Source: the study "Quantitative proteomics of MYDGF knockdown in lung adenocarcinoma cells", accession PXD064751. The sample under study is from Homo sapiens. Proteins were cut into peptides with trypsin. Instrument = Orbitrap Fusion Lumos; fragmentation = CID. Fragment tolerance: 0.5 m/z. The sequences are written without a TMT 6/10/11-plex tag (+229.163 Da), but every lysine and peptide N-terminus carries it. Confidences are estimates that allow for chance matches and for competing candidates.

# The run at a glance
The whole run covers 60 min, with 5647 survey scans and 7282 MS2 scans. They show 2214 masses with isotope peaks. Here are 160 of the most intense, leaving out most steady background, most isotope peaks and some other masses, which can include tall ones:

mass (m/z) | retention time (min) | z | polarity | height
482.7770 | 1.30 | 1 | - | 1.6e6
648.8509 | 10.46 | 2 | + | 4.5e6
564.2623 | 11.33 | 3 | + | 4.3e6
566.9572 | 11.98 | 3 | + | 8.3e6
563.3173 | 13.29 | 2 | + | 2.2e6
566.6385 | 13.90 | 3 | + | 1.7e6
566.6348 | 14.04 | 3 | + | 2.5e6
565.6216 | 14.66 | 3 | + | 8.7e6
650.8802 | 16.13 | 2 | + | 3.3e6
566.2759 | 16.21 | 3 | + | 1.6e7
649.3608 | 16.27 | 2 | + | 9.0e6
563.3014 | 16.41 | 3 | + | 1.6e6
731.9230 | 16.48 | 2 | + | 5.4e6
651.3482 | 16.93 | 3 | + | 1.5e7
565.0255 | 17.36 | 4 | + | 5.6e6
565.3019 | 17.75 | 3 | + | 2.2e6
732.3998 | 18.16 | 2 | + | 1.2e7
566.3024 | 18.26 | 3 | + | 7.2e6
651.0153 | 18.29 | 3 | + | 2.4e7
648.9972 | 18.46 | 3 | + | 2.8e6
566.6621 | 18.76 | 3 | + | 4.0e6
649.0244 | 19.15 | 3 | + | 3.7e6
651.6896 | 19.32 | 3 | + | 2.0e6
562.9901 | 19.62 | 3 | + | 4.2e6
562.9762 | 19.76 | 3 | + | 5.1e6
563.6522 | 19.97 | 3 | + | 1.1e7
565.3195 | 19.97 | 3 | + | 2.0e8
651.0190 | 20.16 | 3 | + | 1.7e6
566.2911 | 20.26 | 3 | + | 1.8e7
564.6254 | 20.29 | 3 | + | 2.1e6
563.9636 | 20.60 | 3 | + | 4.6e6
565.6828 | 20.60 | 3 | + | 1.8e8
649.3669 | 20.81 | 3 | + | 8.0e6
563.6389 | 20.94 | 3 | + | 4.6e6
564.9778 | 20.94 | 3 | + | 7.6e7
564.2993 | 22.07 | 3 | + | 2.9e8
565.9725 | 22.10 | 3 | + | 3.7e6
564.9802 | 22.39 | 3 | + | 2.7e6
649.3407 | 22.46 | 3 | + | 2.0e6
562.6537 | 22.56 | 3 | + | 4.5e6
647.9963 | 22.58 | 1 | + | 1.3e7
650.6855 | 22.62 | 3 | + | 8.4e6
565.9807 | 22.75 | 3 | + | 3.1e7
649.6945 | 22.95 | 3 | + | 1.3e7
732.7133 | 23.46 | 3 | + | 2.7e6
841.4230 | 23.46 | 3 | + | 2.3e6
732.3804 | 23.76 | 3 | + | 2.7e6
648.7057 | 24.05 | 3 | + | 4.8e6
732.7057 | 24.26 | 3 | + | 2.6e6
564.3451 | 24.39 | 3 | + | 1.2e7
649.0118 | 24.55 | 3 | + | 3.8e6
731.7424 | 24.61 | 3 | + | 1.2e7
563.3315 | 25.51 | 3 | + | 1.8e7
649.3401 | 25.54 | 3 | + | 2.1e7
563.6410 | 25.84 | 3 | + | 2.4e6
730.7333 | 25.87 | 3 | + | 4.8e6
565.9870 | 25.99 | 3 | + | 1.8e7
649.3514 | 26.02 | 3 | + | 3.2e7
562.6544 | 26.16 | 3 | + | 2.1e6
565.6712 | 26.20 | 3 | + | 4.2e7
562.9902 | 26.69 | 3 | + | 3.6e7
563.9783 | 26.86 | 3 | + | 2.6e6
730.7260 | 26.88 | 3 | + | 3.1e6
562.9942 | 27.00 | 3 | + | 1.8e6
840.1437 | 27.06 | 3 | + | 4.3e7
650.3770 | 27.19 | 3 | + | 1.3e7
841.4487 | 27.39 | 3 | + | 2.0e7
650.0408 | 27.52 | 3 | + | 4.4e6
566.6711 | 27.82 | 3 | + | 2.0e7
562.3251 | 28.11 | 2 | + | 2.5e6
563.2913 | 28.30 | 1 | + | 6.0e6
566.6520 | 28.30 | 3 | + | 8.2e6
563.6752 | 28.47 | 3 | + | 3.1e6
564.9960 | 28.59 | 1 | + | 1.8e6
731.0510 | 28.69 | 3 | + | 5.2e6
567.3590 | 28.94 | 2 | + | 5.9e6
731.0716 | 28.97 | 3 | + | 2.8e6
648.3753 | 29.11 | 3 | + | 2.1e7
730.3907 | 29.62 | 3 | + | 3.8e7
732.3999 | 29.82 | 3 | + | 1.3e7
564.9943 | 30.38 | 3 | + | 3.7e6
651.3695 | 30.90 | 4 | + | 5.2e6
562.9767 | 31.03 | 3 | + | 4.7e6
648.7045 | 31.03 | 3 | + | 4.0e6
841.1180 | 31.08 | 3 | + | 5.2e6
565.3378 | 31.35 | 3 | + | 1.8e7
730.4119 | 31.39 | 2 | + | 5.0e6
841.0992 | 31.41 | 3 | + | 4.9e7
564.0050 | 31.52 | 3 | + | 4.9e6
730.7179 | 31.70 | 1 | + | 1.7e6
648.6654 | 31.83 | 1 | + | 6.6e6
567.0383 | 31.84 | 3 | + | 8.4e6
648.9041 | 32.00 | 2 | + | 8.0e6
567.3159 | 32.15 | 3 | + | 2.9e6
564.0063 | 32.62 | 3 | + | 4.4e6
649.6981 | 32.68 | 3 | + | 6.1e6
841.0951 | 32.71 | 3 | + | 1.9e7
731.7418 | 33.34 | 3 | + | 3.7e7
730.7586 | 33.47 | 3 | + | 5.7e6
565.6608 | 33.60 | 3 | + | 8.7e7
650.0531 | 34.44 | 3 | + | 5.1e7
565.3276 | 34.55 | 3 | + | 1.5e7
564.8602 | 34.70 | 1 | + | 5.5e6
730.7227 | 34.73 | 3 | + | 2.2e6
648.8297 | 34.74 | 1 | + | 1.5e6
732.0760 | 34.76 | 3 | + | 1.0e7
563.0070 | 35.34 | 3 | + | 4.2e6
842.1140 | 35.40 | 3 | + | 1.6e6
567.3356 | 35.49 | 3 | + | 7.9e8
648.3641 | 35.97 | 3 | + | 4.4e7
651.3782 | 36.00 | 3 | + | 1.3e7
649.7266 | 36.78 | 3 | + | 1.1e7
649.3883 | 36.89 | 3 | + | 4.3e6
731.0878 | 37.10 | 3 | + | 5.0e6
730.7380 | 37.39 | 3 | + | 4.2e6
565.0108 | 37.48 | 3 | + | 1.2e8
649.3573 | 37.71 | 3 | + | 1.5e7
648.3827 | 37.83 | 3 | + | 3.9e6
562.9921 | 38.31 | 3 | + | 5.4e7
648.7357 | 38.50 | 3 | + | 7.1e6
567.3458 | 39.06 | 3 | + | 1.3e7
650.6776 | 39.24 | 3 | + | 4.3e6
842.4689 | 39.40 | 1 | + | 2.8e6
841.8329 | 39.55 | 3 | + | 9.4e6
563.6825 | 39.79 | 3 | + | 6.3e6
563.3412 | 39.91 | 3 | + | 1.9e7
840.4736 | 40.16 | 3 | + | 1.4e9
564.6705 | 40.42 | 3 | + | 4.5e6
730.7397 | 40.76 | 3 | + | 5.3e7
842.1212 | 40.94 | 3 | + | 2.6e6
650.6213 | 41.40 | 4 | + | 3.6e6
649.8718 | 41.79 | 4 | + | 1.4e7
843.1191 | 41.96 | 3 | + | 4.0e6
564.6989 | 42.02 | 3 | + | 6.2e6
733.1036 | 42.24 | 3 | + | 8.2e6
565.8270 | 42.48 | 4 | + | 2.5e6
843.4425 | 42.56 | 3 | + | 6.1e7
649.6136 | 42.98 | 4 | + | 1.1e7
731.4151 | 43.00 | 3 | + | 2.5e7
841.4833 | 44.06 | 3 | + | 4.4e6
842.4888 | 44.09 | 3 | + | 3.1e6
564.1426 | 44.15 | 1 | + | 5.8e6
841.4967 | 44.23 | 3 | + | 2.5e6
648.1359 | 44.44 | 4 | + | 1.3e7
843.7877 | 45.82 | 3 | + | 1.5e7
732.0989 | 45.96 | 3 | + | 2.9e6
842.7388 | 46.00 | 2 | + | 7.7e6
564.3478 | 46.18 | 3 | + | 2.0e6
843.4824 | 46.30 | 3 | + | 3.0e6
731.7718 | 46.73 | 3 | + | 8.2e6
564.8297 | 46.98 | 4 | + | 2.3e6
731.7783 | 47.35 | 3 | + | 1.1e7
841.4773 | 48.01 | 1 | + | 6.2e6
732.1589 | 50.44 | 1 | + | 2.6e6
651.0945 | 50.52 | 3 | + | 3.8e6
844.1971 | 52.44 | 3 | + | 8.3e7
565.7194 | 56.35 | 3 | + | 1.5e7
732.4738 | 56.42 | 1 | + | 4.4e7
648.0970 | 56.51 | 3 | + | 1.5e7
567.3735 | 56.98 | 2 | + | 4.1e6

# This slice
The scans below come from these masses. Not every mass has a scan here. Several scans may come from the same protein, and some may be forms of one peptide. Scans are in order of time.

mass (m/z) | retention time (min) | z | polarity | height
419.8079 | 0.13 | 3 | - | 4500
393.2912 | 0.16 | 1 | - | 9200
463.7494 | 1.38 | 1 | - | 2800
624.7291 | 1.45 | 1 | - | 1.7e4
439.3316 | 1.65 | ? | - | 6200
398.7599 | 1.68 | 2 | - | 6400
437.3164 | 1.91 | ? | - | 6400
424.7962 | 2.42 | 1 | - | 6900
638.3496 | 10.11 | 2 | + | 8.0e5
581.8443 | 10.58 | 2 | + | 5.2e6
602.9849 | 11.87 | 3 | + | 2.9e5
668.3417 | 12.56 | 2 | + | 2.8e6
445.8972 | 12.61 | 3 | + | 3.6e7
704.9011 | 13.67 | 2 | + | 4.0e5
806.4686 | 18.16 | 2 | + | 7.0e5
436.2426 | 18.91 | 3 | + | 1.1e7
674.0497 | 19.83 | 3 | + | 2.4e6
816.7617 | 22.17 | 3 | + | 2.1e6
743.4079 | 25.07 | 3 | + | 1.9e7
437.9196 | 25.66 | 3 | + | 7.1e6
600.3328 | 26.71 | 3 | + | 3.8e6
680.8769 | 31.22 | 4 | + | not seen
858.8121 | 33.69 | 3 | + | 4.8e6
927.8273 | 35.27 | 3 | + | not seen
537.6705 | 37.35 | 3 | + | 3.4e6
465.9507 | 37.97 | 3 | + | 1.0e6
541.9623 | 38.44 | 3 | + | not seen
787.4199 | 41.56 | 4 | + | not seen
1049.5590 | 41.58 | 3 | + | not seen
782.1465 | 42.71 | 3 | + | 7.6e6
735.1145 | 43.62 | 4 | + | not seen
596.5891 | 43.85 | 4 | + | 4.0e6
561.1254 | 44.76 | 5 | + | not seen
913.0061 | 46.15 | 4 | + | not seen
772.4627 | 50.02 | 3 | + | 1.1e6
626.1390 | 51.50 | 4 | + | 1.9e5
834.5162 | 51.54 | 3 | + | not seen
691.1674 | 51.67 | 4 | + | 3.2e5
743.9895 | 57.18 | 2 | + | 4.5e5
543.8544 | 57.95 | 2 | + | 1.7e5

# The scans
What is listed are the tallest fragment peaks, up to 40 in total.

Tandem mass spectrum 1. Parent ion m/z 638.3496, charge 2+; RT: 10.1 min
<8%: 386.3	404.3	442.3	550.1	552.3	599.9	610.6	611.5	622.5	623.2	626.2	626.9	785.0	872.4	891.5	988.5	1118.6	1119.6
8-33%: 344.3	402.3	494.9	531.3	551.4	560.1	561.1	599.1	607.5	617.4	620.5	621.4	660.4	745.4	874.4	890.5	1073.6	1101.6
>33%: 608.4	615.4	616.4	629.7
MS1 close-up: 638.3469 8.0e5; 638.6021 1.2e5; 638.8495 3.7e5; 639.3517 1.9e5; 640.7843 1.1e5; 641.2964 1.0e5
Sequence: RTEEENLR
Confidence in the match: 99%
From: Cellular tumor antigen p53 (TP53, P04637)
Peak labels: 629.7 -> p-H2O 2+, 890.5 -> y7, 531.3 -> y4, 745.4 -> b4, 874.4 -> b5, 660.4 -> y5, 402.3 -> y3, 1101.6 -> b7, 551.4 -> b7 2+, 494.9 -> b6 2+, 1073.6 -> a7, 872.4 -> y7-H2O, 386.3 -> b1, 988.5 -> b6, 891.5 -> y7 isotope

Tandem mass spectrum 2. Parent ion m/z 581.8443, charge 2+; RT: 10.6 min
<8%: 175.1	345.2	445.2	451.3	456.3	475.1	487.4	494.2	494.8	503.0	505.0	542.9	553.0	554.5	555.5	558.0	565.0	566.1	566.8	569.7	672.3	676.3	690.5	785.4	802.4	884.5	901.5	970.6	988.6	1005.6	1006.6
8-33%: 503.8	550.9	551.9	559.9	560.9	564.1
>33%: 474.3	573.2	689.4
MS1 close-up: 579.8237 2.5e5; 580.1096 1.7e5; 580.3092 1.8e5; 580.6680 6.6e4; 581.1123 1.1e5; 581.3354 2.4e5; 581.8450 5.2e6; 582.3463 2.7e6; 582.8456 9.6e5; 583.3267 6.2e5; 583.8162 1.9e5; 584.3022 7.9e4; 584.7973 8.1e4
Sequence: TRSDIVSR
Confidence in the match: 95%
From: Protein disulfide-isomerase A6 (PDIA6, Q15084)
Peak labels: 573.2 -> p-H2O 2+, 689.4 -> b4, 474.3 -> y4, 988.6 -> b7, 970.6 -> b7-H2O, 672.3 -> b4-NH3, 345.2 -> b4 2+, 676.3 -> y6, 494.8 -> b7 2+, 475.1 -> y4 isotope, 901.5 -> b6, 451.3 -> b6 2+, 884.5 -> b6-NH3, 487.4 -> b2, 802.4 -> b5, 175.1 -> y1, 785.4 -> b5-NH3, 456.3 -> y4-H2O, 690.5 -> b4 isotope

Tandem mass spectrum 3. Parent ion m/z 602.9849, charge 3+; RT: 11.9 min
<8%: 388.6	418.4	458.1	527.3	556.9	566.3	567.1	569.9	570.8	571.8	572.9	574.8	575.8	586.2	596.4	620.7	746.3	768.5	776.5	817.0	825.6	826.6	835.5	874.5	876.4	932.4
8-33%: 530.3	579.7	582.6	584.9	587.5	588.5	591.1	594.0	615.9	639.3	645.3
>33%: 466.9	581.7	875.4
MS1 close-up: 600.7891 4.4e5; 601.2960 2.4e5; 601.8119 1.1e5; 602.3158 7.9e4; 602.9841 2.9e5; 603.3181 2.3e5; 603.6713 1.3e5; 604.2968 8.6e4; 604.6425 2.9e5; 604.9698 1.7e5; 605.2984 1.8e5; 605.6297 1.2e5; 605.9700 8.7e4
Sequence: GAGDDTEPPAAPARPR
Confidence in the match: 99%
From: Voltage-dependent calcium channel beta subunit-associated regulatory protein (CBARP, Q8N350)
Peak labels: 466.9 -> y9 2+, 875.4 -> b7, 581.7 -> y11 2+, 645.3 -> b5, 639.3 -> y12 2+, 530.3 -> b4, 596.4 -> y5, 876.4 -> b7 isotope, 418.4 -> y8 2+, 570.8 -> b10 2+, 746.3 -> b6, 835.5 -> y8, 768.5 -> b14 2+, 817.0 -> b15 2+

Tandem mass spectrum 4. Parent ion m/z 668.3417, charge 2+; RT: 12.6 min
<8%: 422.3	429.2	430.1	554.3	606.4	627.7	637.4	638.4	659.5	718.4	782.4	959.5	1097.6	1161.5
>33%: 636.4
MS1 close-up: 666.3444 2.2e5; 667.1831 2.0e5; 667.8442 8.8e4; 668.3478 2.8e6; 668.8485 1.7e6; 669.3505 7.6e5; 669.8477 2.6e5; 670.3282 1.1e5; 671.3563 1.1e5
Sequence: M(ox)YIEAGNHR
Confidence in the match: 90%
From: Antiviral innate immune response effector IFIT1 (IFIT1, P09914)
Peak labels: 636.4 -> b3-NH3, 659.5 -> p-H2O 2+, 637.4 -> b3-NH3 isotope, 554.3 -> y5, 782.4 -> b4, 1161.5 -> b8

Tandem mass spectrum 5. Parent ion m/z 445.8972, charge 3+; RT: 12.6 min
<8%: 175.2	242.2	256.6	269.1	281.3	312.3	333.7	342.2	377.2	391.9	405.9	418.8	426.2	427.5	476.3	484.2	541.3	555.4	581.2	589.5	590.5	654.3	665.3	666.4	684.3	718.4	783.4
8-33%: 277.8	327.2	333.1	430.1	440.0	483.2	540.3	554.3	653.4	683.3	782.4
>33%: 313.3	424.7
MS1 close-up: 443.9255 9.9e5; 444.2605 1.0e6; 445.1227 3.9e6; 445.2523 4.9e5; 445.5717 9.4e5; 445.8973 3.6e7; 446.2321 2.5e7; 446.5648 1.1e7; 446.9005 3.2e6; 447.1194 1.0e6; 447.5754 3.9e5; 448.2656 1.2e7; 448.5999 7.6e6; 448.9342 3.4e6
Sequence: M(ox)YIEAGNHR
Confidence in the match: 99%
From: Antiviral innate immune response effector IFIT1 (IFIT1, P09914)
Peak labels: 683.3 -> y6, 540.3 -> b2, 554.3 -> y5, 483.2 -> y4, 277.8 -> y5 2+, 782.4 -> b4, 653.4 -> b3, 327.2 -> b3 2+, 440.0 -> p-H2O 3+, 333.1 -> y6-H2O 2+, 426.2 -> y3, 391.9 -> b4 2+, 342.2 -> y6 2+, 377.2 -> b1, 684.3 -> y6 isotope, 541.3 -> b2 isotope, 555.4 -> y5 isotope, 484.2 -> y4 isotope, 665.3 -> y6-H2O, 654.3 -> b3 isotope, 312.3 -> y2, 242.2 -> y4 2+, 783.4 -> b4 isotope

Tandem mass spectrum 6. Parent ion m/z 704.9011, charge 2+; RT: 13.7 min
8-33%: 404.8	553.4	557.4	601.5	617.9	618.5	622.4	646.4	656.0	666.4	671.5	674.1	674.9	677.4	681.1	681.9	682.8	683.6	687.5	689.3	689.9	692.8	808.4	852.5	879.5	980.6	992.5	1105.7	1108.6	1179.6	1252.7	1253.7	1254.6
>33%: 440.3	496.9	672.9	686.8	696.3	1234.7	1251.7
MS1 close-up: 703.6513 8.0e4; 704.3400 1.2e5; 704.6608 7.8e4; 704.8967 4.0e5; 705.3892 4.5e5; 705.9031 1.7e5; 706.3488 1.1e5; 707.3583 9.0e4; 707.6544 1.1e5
Sequence: AQQNHALLER
Confidence in the match: 99%
From: DNA-directed RNA polymerase III subunit RPC5 (POLR3E, Q9NVU0)
Peak labels: 696.3 -> p-H2O 2+, 1234.7 -> b9, 440.3 -> b6 2+, 496.9 -> b7 2+, 1108.6 -> y9, 617.9 -> b9 2+, 992.5 -> b7, 879.5 -> b6, 404.8 -> b5 2+, 852.5 -> y7, 980.6 -> y8, 808.4 -> b5, 1105.7 -> b8, 553.4 -> b8 2+, 557.4 -> b3, 601.5 -> y5

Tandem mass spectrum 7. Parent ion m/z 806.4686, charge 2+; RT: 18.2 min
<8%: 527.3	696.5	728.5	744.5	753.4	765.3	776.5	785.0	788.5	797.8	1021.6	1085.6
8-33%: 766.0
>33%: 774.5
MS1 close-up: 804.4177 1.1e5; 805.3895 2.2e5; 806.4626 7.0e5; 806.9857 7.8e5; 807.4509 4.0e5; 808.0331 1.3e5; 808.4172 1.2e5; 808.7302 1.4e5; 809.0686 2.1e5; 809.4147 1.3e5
Sequence: IIAPANM(ox)ERPVR
Confidence in the match: 60%
From: Abl interactor 1 (ABI1, Q8IZP0), if the peptide is right
Peak labels: -

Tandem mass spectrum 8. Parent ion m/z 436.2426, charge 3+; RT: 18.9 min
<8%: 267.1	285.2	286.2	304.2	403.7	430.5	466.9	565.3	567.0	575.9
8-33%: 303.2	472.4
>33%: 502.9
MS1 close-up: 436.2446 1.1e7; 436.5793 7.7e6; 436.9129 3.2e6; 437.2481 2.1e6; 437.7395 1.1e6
Sequence: ERNIFDQR
Confidence in the match: 90%
From: Glutathione synthetase (GSS, P48637)
Peak labels: 502.9 -> b6 2+, 303.2 -> y2, 286.2 -> y2-NH3, 565.3 -> y4

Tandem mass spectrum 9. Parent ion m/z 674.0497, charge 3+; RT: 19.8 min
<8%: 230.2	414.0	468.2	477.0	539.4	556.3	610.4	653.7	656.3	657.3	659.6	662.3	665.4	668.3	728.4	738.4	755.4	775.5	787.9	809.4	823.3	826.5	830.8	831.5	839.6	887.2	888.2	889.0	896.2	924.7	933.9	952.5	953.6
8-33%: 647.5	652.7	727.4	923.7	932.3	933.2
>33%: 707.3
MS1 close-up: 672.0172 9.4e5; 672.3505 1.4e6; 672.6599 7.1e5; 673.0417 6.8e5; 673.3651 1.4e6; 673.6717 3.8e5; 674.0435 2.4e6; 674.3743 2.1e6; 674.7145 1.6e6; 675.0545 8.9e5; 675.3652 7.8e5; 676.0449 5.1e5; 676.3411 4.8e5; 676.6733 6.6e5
Sequence: LQGQAPGALEAGAAPAGRR
Confidence in the match: 99%
From: Zinc finger CCCH-type with G patch domain-containing protein (ZGPAT, Q8N5A5)
Peak labels: 727.4 -> b5, 652.7 -> b12-H2O 2+, 923.7 -> b18 2+, 647.5 -> y14 2+, 775.5 -> y17 2+, 839.6 -> y18 2+, 414.0 -> y9 2+, 952.5 -> b8, 656.3 -> b4, 728.4 -> b5 isotope, 826.5 -> y9, 556.3 -> y5, 953.6 -> b8 isotope, 657.3 -> b4 isotope, 755.4 -> y8

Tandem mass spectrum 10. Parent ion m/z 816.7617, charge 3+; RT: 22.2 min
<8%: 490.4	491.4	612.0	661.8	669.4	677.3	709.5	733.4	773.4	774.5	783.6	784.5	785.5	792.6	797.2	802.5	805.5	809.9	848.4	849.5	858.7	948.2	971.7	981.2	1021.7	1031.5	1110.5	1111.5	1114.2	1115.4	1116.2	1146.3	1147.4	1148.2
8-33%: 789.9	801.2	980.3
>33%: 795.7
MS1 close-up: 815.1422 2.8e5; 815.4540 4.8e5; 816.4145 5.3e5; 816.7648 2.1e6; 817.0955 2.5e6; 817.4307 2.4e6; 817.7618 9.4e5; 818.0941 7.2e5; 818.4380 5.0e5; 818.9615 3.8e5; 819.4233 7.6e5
Sequence: LM(ox)QDDNRGLEQGIQDNK
Confidence in the match: 90%
From: Alpha-mannosidase 2 (MAN2A1, Q16706)
Peak labels: 801.2 -> y12 2+, 980.3 -> y15 2+ or b15 2+, 848.4 -> b5, 849.5 -> b5 isotope, 709.5 -> b10 2+

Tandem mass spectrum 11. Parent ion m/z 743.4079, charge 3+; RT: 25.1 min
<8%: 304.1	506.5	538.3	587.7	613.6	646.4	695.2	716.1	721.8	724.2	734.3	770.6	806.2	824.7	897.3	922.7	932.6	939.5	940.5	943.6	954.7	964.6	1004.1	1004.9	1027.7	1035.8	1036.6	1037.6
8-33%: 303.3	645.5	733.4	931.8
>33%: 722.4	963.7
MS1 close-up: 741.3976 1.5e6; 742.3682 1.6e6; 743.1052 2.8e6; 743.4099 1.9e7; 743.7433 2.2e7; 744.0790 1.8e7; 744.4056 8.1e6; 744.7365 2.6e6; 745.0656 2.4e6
Sequence: IVKM(ox)EVDYSATVDQR
Confidence in the match: 99%
From: 26S proteasome non-ATPase regulatory subunit 12 (PSMD12, O00232)
Peak labels: 963.7 -> b13 2+, 303.3 -> y2, 645.5 -> b7 2+, 939.5 -> y8, 940.5 -> y8 isotope, 1036.6 -> y9-H2O, 806.2 -> b10 2+, 1037.6 -> y9-H2O isotope

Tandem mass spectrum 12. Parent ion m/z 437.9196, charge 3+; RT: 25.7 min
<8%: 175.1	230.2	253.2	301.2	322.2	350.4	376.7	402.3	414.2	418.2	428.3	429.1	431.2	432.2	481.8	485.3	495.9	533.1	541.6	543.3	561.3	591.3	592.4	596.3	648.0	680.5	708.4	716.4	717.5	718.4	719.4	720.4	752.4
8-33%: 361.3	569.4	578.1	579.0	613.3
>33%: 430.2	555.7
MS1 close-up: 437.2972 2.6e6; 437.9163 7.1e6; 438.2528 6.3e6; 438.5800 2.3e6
Sequence: AELRQYFR
Confidence in the match: 99%
From: Serine/threonine-protein phosphatase 2A 65 kDa regulatory subunit A alpha isoform (PPP2R1A, P30153)
Peak labels: 430.2 -> b2, 569.4 -> b7 2+, 613.3 -> y4, 350.4 -> b4 2+, 495.9 -> b6 2+, 402.3 -> a2, 485.3 -> y3, 175.1 -> y1, 301.2 -> b1, 431.2 -> b2 isotope, 543.3 -> b3, 322.2 -> y2

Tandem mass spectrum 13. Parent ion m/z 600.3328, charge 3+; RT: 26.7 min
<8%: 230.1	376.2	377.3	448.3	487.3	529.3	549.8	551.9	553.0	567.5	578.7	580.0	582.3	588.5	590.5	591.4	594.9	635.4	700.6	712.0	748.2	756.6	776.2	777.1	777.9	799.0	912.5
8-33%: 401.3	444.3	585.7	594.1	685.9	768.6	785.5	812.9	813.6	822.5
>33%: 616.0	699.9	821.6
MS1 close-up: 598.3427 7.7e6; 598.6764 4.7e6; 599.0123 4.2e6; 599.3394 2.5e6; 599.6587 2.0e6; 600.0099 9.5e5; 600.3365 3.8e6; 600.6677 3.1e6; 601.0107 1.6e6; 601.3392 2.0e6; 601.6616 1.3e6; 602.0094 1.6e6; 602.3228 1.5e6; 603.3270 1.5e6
Sequence: FAFSTEKEPER
Confidence in the match: 99%
From: Protein AHNAK2 (AHNAK2, Q8IVF2)
Peak labels: 699.9 -> b8 2+, 812.9 -> b10 2+, 401.3 -> y3, 444.3 -> y5 2+, 635.4 -> b7 2+, 712.0 -> y10 2+, 912.5 -> b6, 448.3 -> b2, 567.5 -> a3

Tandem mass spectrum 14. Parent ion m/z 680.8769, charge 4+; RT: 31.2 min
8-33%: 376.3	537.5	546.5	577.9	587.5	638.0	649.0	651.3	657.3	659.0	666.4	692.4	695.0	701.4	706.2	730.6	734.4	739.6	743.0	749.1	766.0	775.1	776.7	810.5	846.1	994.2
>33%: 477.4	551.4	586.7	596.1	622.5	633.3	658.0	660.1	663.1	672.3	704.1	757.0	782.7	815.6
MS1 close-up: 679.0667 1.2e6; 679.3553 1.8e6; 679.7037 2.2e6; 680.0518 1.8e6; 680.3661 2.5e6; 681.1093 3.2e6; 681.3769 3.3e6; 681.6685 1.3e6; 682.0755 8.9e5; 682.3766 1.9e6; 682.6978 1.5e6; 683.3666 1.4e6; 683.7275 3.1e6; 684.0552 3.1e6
Sequence: unassigned

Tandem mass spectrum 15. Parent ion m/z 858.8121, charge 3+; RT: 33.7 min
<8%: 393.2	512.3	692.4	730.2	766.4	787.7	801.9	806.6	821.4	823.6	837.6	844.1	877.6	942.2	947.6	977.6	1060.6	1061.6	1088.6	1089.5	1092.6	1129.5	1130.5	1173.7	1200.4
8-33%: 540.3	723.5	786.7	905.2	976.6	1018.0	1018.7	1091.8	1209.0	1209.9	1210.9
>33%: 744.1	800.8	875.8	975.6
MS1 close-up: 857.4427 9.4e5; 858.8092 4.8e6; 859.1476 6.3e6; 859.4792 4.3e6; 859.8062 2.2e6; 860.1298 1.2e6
Sequence: YFPEYAEKIPGESTQK
Confidence in the match: 99%
From: Omega-amidase NIT2 (NIT2, Q9NQR4)
Peak labels: 800.8 -> b9 2+, 975.6 -> y7, 744.1 -> b8 2+, 976.6 -> y7 isotope, 1091.8 -> y15 2+, 1018.0 -> y14 2+, 540.3 -> b2, 723.5 -> y9 2+, 905.2 -> y12 2+, 942.2 -> b12 2+, 393.2 -> b1, 692.4 -> y4, 1129.5 -> b7, 1088.6 -> y8, 823.6 -> y11 2+, 1130.5 -> b7 isotope, 877.6 -> b11 2+, 766.4 -> b4, 821.4 -> y5, 1089.5 -> y8 isotope, 512.3 -> a2

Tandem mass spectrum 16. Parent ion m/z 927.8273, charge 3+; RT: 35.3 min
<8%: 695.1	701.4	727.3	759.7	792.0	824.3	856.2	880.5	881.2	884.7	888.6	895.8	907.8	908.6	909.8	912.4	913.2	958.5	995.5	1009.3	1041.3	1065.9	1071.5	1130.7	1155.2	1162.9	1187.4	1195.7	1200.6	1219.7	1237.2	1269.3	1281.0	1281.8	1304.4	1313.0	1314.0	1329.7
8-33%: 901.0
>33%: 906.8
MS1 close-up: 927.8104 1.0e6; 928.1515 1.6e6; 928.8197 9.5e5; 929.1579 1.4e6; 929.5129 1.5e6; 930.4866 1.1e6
Sequence: VEAM(ox)KQYQEEIQELNEVAR
Confidence in the match: 90%
From: FGFR1 oncogene partner 2 (FGFR1OP2, Q9NVK5)
Peak labels: 856.2 -> b10 2+

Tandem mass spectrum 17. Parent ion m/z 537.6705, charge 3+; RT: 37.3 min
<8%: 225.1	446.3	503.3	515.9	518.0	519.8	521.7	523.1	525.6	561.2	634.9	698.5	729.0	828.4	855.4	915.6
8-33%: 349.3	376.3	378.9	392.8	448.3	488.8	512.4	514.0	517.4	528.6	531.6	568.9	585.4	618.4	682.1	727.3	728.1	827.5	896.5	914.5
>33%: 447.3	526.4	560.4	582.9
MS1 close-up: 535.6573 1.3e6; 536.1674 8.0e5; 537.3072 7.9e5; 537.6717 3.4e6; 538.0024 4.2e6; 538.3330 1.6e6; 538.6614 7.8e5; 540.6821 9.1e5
Sequence: ILELESHLAK
Confidence in the match: 99%
From: Hamartin (TSC1, Q92574)
Peak labels: 447.3 -> y2, 526.4 -> b7 2+, 560.4 -> y3, 582.9 -> b8 2+, 914.5 -> b6, 827.5 -> b5, 517.4 -> b7-H2O 2+, 392.8 -> y5 2+, 531.6 -> p-H2O 3+, 376.3 -> y1, 514.0 -> y7 2+, 618.4 -> b9 2+, 585.4 -> b3, 349.3 -> y4 2+, 448.3 -> y2 isotope, 896.5 -> b6-H2O or y6-NH3, 915.6 -> b6 isotope, 828.4 -> b5 isotope, 561.2 -> y3 isotope, 634.9 -> y9 2+, 698.5 -> b4

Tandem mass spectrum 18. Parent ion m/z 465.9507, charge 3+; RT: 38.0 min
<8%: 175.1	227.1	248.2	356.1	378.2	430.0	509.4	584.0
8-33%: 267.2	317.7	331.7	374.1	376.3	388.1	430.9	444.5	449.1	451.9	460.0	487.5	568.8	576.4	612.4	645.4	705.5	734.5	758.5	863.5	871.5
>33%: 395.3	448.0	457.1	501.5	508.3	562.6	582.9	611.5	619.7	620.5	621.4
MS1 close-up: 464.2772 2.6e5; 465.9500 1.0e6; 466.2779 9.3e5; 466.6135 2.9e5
Sequence: FRELLLYGR
Confidence in the match: 99%
From: Protein transport protein Sec16A (SEC16A, O15027)
Peak labels: 508.3 -> y4, 611.5 -> b8 2+, 501.5 -> b6 2+, 395.3 -> y3, 582.9 -> b7 2+, 645.4 -> b3-NH3, 267.2 -> b2 2+, 734.5 -> y6, 331.7 -> b3 2+, 460.0 -> p-H2O 3+, 388.1 -> b4 2+, 863.5 -> y7, 175.1 -> y1, 509.4 -> y4 isotope, 378.2 -> y3-NH3

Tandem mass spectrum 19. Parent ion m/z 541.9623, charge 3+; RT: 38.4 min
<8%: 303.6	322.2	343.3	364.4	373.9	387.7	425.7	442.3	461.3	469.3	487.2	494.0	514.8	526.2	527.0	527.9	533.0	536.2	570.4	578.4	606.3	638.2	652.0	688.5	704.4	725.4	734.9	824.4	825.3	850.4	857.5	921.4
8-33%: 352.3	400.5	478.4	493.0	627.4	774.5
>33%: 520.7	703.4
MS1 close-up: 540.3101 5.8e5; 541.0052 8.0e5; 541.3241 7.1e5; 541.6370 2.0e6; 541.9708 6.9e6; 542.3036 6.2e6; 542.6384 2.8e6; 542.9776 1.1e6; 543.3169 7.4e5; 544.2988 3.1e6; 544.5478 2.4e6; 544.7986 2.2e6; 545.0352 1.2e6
Sequence: LVQGFM(ox)PHFFR
Confidence in the match: 99%
From: Plasminogen activator inhibitor 1 (SERPINE1, P05121)
Peak labels: 703.4 -> y5, 627.4 -> b4, 352.3 -> y5 2+, 774.5 -> b5, 921.4 -> b6, 704.4 -> y5 isotope, 303.6 -> y4 2+, 570.4 -> b3, 387.7 -> b5 2+, 469.3 -> y3, 343.3 -> b1, 850.4 -> y6, 442.3 -> b2, 725.4 -> b10 2+, 606.3 -> y4, 425.7 -> y6 2+, 461.3 -> b6 2+, 578.4 -> b8 2+, 652.0 -> b9 2+, 527.9 -> y8 2+, 322.2 -> y2

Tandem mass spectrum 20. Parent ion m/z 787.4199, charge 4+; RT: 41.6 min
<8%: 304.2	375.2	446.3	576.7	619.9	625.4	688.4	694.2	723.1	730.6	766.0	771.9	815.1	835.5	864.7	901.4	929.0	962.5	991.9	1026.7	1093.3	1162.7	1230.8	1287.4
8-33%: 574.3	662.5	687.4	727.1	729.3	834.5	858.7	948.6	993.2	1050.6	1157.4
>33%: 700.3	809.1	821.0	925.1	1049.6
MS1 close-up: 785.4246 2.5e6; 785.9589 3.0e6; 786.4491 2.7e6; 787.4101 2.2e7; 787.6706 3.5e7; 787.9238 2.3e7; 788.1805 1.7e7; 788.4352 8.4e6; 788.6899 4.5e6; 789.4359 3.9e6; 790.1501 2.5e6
Sequence: IQASTM(ox)AFKQM(ox)EQISQFLQAAER
Confidence in the match: 99%
From: Transgelin-2 (TAGLN2, P37802)
Peak labels: 1049.6 -> y9 or b14 2+, 948.6 -> b7, 687.4 -> y6, 727.1 -> b9 2+, 993.2 -> b13 2+, 834.5 -> y7, 574.3 -> y5, 1157.4 -> b16 2+, 446.3 -> y4, 1093.3 -> b15 2+, 962.5 -> y8, 929.0 -> b12 2+, 1230.8 -> b17 2+, 835.5 -> y7 isotope, 864.7 -> b11 2+, 1287.4 -> b18 2+, 304.2 -> y2, 375.2 -> y3, 1162.7 -> y10, 688.4 -> y6 isotope, 1026.7 -> y15 2+

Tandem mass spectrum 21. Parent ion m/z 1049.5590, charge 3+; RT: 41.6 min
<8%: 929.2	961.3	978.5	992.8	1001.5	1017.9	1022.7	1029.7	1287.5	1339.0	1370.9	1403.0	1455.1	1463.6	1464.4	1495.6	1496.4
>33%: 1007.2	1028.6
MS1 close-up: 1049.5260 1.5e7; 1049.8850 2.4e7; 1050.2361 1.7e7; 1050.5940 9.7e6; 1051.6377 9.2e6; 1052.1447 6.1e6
Sequence: IQASTM(ox)AFKQM(ox)EQISQFLQAAER
Confidence in the match: 60%
From: Transgelin-2 (TAGLN2, P37802), if the peptide is right
Peak labels: -

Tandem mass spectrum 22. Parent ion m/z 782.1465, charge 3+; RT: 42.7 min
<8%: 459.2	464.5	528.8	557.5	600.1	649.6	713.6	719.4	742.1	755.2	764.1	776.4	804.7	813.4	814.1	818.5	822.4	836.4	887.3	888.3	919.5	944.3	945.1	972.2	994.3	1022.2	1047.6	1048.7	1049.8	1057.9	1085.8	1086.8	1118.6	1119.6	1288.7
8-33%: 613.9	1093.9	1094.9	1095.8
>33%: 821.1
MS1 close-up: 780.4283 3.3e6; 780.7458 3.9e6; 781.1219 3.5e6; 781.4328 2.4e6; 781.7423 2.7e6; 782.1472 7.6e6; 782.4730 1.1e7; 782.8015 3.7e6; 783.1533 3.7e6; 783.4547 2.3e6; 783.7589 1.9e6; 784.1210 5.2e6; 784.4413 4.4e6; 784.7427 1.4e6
Sequence: QVLKEGIAQTVFLGLNR
Confidence in the match: 99%
From: Glutathione synthetase (GSS, P48637)
Peak labels: 613.9 -> b7 2+, 994.3 -> y16 2+, 649.6 -> b8 2+, 557.5 -> b6 2+, 887.3 -> b12 2+, 713.6 -> b9 2+, 1118.6 -> y10, 972.2 -> b14 2+, 919.5 -> y8, 764.1 -> b10 2+, 719.4 -> y6, 459.2 -> y4, 1288.7 -> y12, 1047.6 -> y9, 464.5 -> b4 2+, 818.5 -> y7, 1119.6 -> y10 isotope

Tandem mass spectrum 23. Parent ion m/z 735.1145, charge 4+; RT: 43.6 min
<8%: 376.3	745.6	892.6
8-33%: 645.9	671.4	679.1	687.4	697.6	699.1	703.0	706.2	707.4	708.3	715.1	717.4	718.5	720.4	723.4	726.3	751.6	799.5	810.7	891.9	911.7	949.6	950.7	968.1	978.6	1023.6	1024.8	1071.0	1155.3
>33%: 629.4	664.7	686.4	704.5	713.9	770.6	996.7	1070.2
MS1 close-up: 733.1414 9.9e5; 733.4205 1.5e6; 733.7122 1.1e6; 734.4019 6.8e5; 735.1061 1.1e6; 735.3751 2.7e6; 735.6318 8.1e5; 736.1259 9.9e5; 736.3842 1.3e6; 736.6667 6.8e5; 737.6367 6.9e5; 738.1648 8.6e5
Sequence: YSHD(-h2o)FNFHINYGDLGFLGPEDLR
Confidence in the match: 20%
Could also be: YS(-h2o)HDFNFHINYGDLGFLGPEDLR, 10%; YSHDFNFHINYGD(-h2o)LGFLGPEDLR, 10%
The peaks do not settle the modification site.
From: Hypoxia up-regulated protein 1 (HYOU1, Q9Y4L1), if the peptide is right
Peak labels, taking the likeliest candidate: 713.9 -> b16 3+, 686.4 -> y6, 996.7 -> b15 2+, 770.6 -> b18 3+, 1070.2 -> b16 2+, 664.7 -> b15 3+, 629.4 -> y5, 751.6 -> b17 3+, 687.4 -> y6 isotope, 799.5 -> y7, 717.4 -> y13-H2O 2+, 726.3 -> y13 2+, 645.9 -> b14 3+, 911.7 -> b13 2+, 968.1 -> b14 2+, 1155.3 -> b18 2+, 745.6 -> b17-H2O 3+

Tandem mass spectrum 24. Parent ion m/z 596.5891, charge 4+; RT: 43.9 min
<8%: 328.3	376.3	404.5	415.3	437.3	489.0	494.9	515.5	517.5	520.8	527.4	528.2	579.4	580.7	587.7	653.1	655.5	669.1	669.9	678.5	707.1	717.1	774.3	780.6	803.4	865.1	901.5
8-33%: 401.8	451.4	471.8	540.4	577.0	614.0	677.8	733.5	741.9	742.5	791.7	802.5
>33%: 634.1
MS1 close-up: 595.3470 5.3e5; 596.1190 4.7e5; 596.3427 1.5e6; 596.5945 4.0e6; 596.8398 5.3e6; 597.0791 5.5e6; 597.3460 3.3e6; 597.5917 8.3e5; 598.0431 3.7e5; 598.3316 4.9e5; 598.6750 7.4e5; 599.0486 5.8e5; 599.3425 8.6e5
Sequence: ALLQM(ox)VQQFGVDFEKR
Confidence in the match: 99%
From: Dynamin-2 (DNM2, P50570)
Peak labels: 401.8 -> b5 2+, 741.9 -> y10 2+, 791.7 -> y11 2+, 614.0 -> y8 2+, 677.8 -> y9 2+, 540.4 -> y7 2+, 451.4 -> b6 2+, 577.0 -> y12 3+, 802.5 -> b5, 655.5 -> b4, 865.1 -> y12 2+, 579.4 -> b8 2+, 653.1 -> b9 2+, 527.4 -> b3, 803.4 -> b5 isotope, 901.5 -> b6

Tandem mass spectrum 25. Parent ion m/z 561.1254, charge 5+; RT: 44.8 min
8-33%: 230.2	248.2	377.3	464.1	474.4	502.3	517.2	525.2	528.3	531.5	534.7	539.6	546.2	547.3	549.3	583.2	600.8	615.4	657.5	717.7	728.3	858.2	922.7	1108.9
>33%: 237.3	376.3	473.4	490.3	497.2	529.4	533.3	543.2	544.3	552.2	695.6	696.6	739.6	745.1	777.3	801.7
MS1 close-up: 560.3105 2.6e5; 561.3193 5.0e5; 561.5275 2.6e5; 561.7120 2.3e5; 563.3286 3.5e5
Sequence: RQGLETYLQAVILENEELPK
Confidence in the match: 90%
From: Sorting nexin-24 (SNX24, Q9Y343)
Peak labels: 543.2 -> a3, 473.4 -> y2, 745.1 -> b11 2+, 376.3 -> y1, 801.7 -> b12 2+, 237.3 -> y2 2+, 695.6 -> b10 2+, 539.6 -> b7 2+, 1108.9 -> b17 2+, 600.8 -> y8 2+, 657.5 -> y9 2+, 377.3 -> y1 isotope, 858.2 -> b13 2+, 922.7 -> b14 2+, 474.4 -> y2 isotope

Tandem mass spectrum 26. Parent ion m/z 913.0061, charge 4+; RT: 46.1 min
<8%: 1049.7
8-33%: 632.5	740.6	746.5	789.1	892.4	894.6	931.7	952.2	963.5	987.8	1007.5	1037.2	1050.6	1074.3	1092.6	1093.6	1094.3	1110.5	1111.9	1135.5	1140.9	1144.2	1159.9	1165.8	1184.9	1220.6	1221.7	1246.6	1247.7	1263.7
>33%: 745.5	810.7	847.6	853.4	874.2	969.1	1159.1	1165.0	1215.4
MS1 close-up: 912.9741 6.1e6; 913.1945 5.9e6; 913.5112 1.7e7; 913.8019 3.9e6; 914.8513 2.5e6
Sequence: SLAEDFAEQPIKDAVITVPVFFNQAERR
Confidence in the match: 99%
From: Hypoxia up-regulated protein 1 (HYOU1, Q9Y4L1)
Peak labels: 969.1 -> y23 3+, 810.7 -> y19 3+, 874.2 -> y15 2+, 853.4 -> y20 3+, 745.5 -> b5, 1159.1 -> b27 3+, 1215.4 -> y19 2+, 952.2 -> b13 2+, 1092.6 -> b8, 1246.6 -> y10-NH3, 1037.2 -> b15 2+, 1220.6 -> b9, 963.5 -> b7, 1050.6 -> y25 3+ or y8-NH3, 1074.3 -> y26 3+, 892.4 -> b6, 1111.9 -> y27 3+, 1007.5 -> y24 3+, 632.5 -> y10 2+, 931.7 -> y16 2+, 987.8 -> b14 2+, 740.6 -> y17 3+, 746.5 -> b5 isotope, 894.6 -> b12 2+, 1263.7 -> y10, 1247.7 -> y10-NH3 isotope, 1221.7 -> b9 isotope, 789.1 -> y13 2+, 1144.2 -> b17 2+, 1049.7 -> y8-H2O

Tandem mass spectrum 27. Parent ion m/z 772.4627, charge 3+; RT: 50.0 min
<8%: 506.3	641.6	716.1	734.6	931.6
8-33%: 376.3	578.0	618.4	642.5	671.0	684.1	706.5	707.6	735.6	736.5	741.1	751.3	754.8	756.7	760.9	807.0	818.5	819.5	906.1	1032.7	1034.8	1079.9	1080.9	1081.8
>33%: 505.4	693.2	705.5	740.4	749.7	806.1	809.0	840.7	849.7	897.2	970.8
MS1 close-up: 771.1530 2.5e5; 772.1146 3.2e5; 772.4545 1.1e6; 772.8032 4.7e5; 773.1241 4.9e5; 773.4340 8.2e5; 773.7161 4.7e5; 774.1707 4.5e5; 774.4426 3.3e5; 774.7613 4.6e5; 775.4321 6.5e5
Sequence: EGRLQEVIETLLSLEK
Confidence in the match: 99%
From: 26S proteasome non-ATPase regulatory subunit 12 (PSMD12, O00232)
Peak labels: 749.7 -> b11 2+, 806.1 -> b12 2+, 705.5 -> y4, 693.2 -> b10 2+, 897.2 -> b14-H2O 2+, 840.7 -> b13-H2O 2+, 849.7 -> b13 2+, 505.4 -> y2, 970.8 -> b15 2+, 740.4 -> b11-H2O 2+, 642.5 -> b9 2+, 818.5 -> y5, 684.1 -> b10-H2O 2+, 706.5 -> y4 isotope, 618.4 -> y3, 376.3 -> y1, 906.1 -> b14 2+, 819.5 -> y5 isotope, 578.0 -> b8 2+, 1032.7 -> y7, 506.3 -> y2 isotope, 931.6 -> y6

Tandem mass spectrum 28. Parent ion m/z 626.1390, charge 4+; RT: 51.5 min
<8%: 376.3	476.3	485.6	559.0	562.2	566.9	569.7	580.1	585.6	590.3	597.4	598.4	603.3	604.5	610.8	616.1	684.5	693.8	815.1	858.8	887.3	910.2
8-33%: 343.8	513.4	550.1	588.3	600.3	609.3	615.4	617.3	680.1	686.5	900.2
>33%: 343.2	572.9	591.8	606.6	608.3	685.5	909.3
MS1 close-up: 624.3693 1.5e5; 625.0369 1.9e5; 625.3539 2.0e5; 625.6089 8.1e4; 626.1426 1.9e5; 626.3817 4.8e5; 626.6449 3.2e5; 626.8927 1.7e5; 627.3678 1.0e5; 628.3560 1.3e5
Sequence: ILVELATFLEKTPPDK
Confidence in the match: 90%
From: Myoferlin (MYOF, Q9NZM1)
Peak labels: 909.3 -> b12 2+, 685.5 -> y4, 343.2 -> b1, 550.1 -> b8-H2O 2+, 615.4 -> b9 2+, 588.3 -> y3, 686.5 -> y4 isotope, 680.1 -> b10 2+, 900.2 -> b12-H2O 2+, 858.8 -> b11 2+, 684.5 -> b4, 376.3 -> y1, 559.0 -> b8 2+

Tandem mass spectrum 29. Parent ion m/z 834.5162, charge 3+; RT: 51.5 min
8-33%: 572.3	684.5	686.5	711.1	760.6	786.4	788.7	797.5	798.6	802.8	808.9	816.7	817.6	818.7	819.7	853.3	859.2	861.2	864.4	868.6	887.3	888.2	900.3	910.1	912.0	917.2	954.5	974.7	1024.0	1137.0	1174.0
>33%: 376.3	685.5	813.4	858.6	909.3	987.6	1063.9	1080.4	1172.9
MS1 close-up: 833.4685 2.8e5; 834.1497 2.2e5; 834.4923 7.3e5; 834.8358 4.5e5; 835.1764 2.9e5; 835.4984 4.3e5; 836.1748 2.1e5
The same neutral mass as scan 28, at another charge and at about the same time. Shared peaks include scan 28's b4, b11 2+, b12 2+, y1 and y4.
Sequence: ILVELATFLEKTPPDK
Confidence in the match: 99%
From: Myoferlin (MYOF, Q9NZM1)
Peak labels: 909.3 -> b12 2+, 685.5 -> y4, 376.3 -> y1, 1063.9 -> b15 2+, 858.6 -> b11 2+, 1080.4 -> y15 2+, 900.3 -> b12-H2O 2+, 786.4 -> y5, 686.5 -> y4 isotope, 1024.0 -> y14 2+, 684.5 -> b4, 868.6 -> b6, 797.5 -> b5, 853.3 -> y11 2+

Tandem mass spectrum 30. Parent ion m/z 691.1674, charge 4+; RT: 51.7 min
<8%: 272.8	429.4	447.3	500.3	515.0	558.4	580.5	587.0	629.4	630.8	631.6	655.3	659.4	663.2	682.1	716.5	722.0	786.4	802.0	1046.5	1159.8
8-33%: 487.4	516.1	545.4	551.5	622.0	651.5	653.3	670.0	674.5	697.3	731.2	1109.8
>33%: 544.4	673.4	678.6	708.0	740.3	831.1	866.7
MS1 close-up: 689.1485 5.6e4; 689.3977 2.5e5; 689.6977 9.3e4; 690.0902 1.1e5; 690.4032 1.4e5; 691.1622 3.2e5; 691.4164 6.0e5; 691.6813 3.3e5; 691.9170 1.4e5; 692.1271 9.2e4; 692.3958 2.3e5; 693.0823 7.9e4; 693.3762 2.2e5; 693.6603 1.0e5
Sequence: LGALLDSFITISEAAKEPAK
Confidence in the match: 99%
From: Protein CUSTOS (CUSTOS, Q96C57)
Peak labels: 544.4 -> y3, 673.4 -> y4, 678.6 -> b11-H2O 2+, 831.1 -> b14 2+, 866.7 -> b15 2+, 697.3 -> b5, 1109.8 -> b17 2+, 516.1 -> y5 2+, 622.0 -> b10-H2O 2+ or y13 3+, 674.5 -> y4 isotope, 731.2 -> b12 2+, 545.4 -> y3 isotope, 651.5 -> y8 2+, 551.5 -> y6 2+, 587.0 -> y7 2+, 429.4 -> y2-H2O, 786.4 -> b13-H2O 2+, 722.0 -> b12-H2O 2+, 272.8 -> y3 2+, 630.8 -> b10 2+, 1046.5 -> b8, 655.3 -> y4-H2O, 802.0 -> y11 2+, 447.3 -> y2, 1159.8 -> b9

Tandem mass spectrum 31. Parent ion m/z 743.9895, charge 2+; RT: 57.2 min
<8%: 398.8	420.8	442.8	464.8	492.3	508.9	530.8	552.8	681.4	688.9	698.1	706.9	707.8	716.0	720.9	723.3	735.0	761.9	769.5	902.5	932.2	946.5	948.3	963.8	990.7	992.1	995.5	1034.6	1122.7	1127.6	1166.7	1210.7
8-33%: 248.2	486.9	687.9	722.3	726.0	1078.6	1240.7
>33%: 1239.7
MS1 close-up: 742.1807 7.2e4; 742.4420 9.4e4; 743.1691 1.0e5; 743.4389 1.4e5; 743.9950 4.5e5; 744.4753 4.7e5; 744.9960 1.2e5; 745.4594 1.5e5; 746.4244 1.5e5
Sequence: none found

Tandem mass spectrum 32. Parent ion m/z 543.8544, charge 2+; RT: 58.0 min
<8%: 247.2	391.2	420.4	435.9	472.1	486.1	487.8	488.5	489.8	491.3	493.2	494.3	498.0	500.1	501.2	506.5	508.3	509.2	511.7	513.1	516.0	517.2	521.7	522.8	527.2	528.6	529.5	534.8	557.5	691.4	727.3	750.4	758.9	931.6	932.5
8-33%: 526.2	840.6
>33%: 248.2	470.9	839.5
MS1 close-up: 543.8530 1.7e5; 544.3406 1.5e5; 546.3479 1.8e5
Sequence: unassigned

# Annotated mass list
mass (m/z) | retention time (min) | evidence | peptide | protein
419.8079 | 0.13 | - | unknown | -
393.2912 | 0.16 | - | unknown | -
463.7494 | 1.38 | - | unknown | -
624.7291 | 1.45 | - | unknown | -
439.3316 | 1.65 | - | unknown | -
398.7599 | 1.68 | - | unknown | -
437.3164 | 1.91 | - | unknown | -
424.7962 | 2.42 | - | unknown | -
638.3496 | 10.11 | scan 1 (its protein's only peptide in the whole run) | RTEEENLR | TP53 (rests on one peptide)
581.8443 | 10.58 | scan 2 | TRSDIVSR | PDIA6
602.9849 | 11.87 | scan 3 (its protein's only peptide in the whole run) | GAGDDTEPPAAPARPR | CBARP (rests on one peptide)
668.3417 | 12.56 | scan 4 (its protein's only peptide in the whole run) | M(ox)YIEAGNHR | IFIT1 (rests on one peptide)
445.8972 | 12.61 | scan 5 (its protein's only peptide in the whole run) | M(ox)YIEAGNHR | IFIT1 (rests on one peptide)
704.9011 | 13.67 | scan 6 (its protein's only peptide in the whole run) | AQQNHALLER | POLR3E (rests on one peptide)
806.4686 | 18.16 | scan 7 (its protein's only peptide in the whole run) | IIAPANM(ox)ERPVR (uncertain) | ABI1, if the peptide is right (rests on one peptide)
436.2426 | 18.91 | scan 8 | ERNIFDQR | GSS
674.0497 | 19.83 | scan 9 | LQGQAPGALEAGAAPAGRR | ZGPAT
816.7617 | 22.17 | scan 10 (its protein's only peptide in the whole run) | LM(ox)QDDNRGLEQGIQDNK | MAN2A1 (rests on one peptide)
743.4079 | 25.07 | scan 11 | IVKM(ox)EVDYSATVDQR | PSMD12
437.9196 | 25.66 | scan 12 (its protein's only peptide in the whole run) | AELRQYFR | PPP2R1A (rests on one peptide)
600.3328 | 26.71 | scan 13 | FAFSTEKEPER | AHNAK2
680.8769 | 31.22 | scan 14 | unknown | -
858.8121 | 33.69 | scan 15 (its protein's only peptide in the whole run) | YFPEYAEKIPGESTQK | NIT2 (rests on one peptide)
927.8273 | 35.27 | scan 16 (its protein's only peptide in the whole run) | VEAM(ox)KQYQEEIQELNEVAR | FGFR1OP2 (rests on one peptide)
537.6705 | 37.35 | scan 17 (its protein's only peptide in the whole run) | ILELESHLAK | TSC1 (rests on one peptide)
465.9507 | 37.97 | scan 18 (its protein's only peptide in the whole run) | FRELLLYGR | SEC16A (rests on one peptide)
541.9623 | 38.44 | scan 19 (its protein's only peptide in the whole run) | LVQGFM(ox)PHFFR | SERPINE1 (rests on one peptide)
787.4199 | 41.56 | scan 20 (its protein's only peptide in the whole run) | IQASTM(ox)AFKQM(ox)EQISQFLQAAER | TAGLN2 (rests on one peptide)
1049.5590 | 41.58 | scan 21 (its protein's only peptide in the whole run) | IQASTM(ox)AFKQM(ox)EQISQFLQAAER (uncertain) | TAGLN2, if the peptide is right (rests on one peptide)
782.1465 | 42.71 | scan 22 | QVLKEGIAQTVFLGLNR | GSS
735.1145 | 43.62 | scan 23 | YSHD(-h2o)FNFHINYGDLGFLGPEDLR (only a guess) | HYOU1, if the peptide is right
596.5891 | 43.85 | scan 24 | ALLQM(ox)VQQFGVDFEKR | DNM2
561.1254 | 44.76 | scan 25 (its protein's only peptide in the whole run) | RQGLETYLQAVILENEELPK | SNX24 (rests on one peptide)
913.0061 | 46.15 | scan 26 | SLAEDFAEQPIKDAVITVPVFFNQAERR | HYOU1
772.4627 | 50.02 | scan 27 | EGRLQEVIETLLSLEK | PSMD12
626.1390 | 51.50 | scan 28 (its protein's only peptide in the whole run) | ILVELATFLEKTPPDK | MYOF (rests on one peptide)
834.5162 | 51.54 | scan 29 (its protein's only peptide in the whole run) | ILVELATFLEKTPPDK | MYOF (rests on one peptide)
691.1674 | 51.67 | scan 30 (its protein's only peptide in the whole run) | LGALLDSFITISEAAKEPAK | CUSTOS (rests on one peptide)
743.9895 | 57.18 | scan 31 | unknown | -
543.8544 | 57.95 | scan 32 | unknown | -

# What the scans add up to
- Scans 8 and 22: 2 peptides of Glutathione synthetase (GSS, P48637). These scans cover residues 109-125 and 214-221 of its 474 residues.
- Scans 11 and 27: 2 peptides of 26S proteasome non-ATPase regulatory subunit 12 (PSMD12, O00232). These scans cover residues 13-27 and 37-52 of its 456 residues.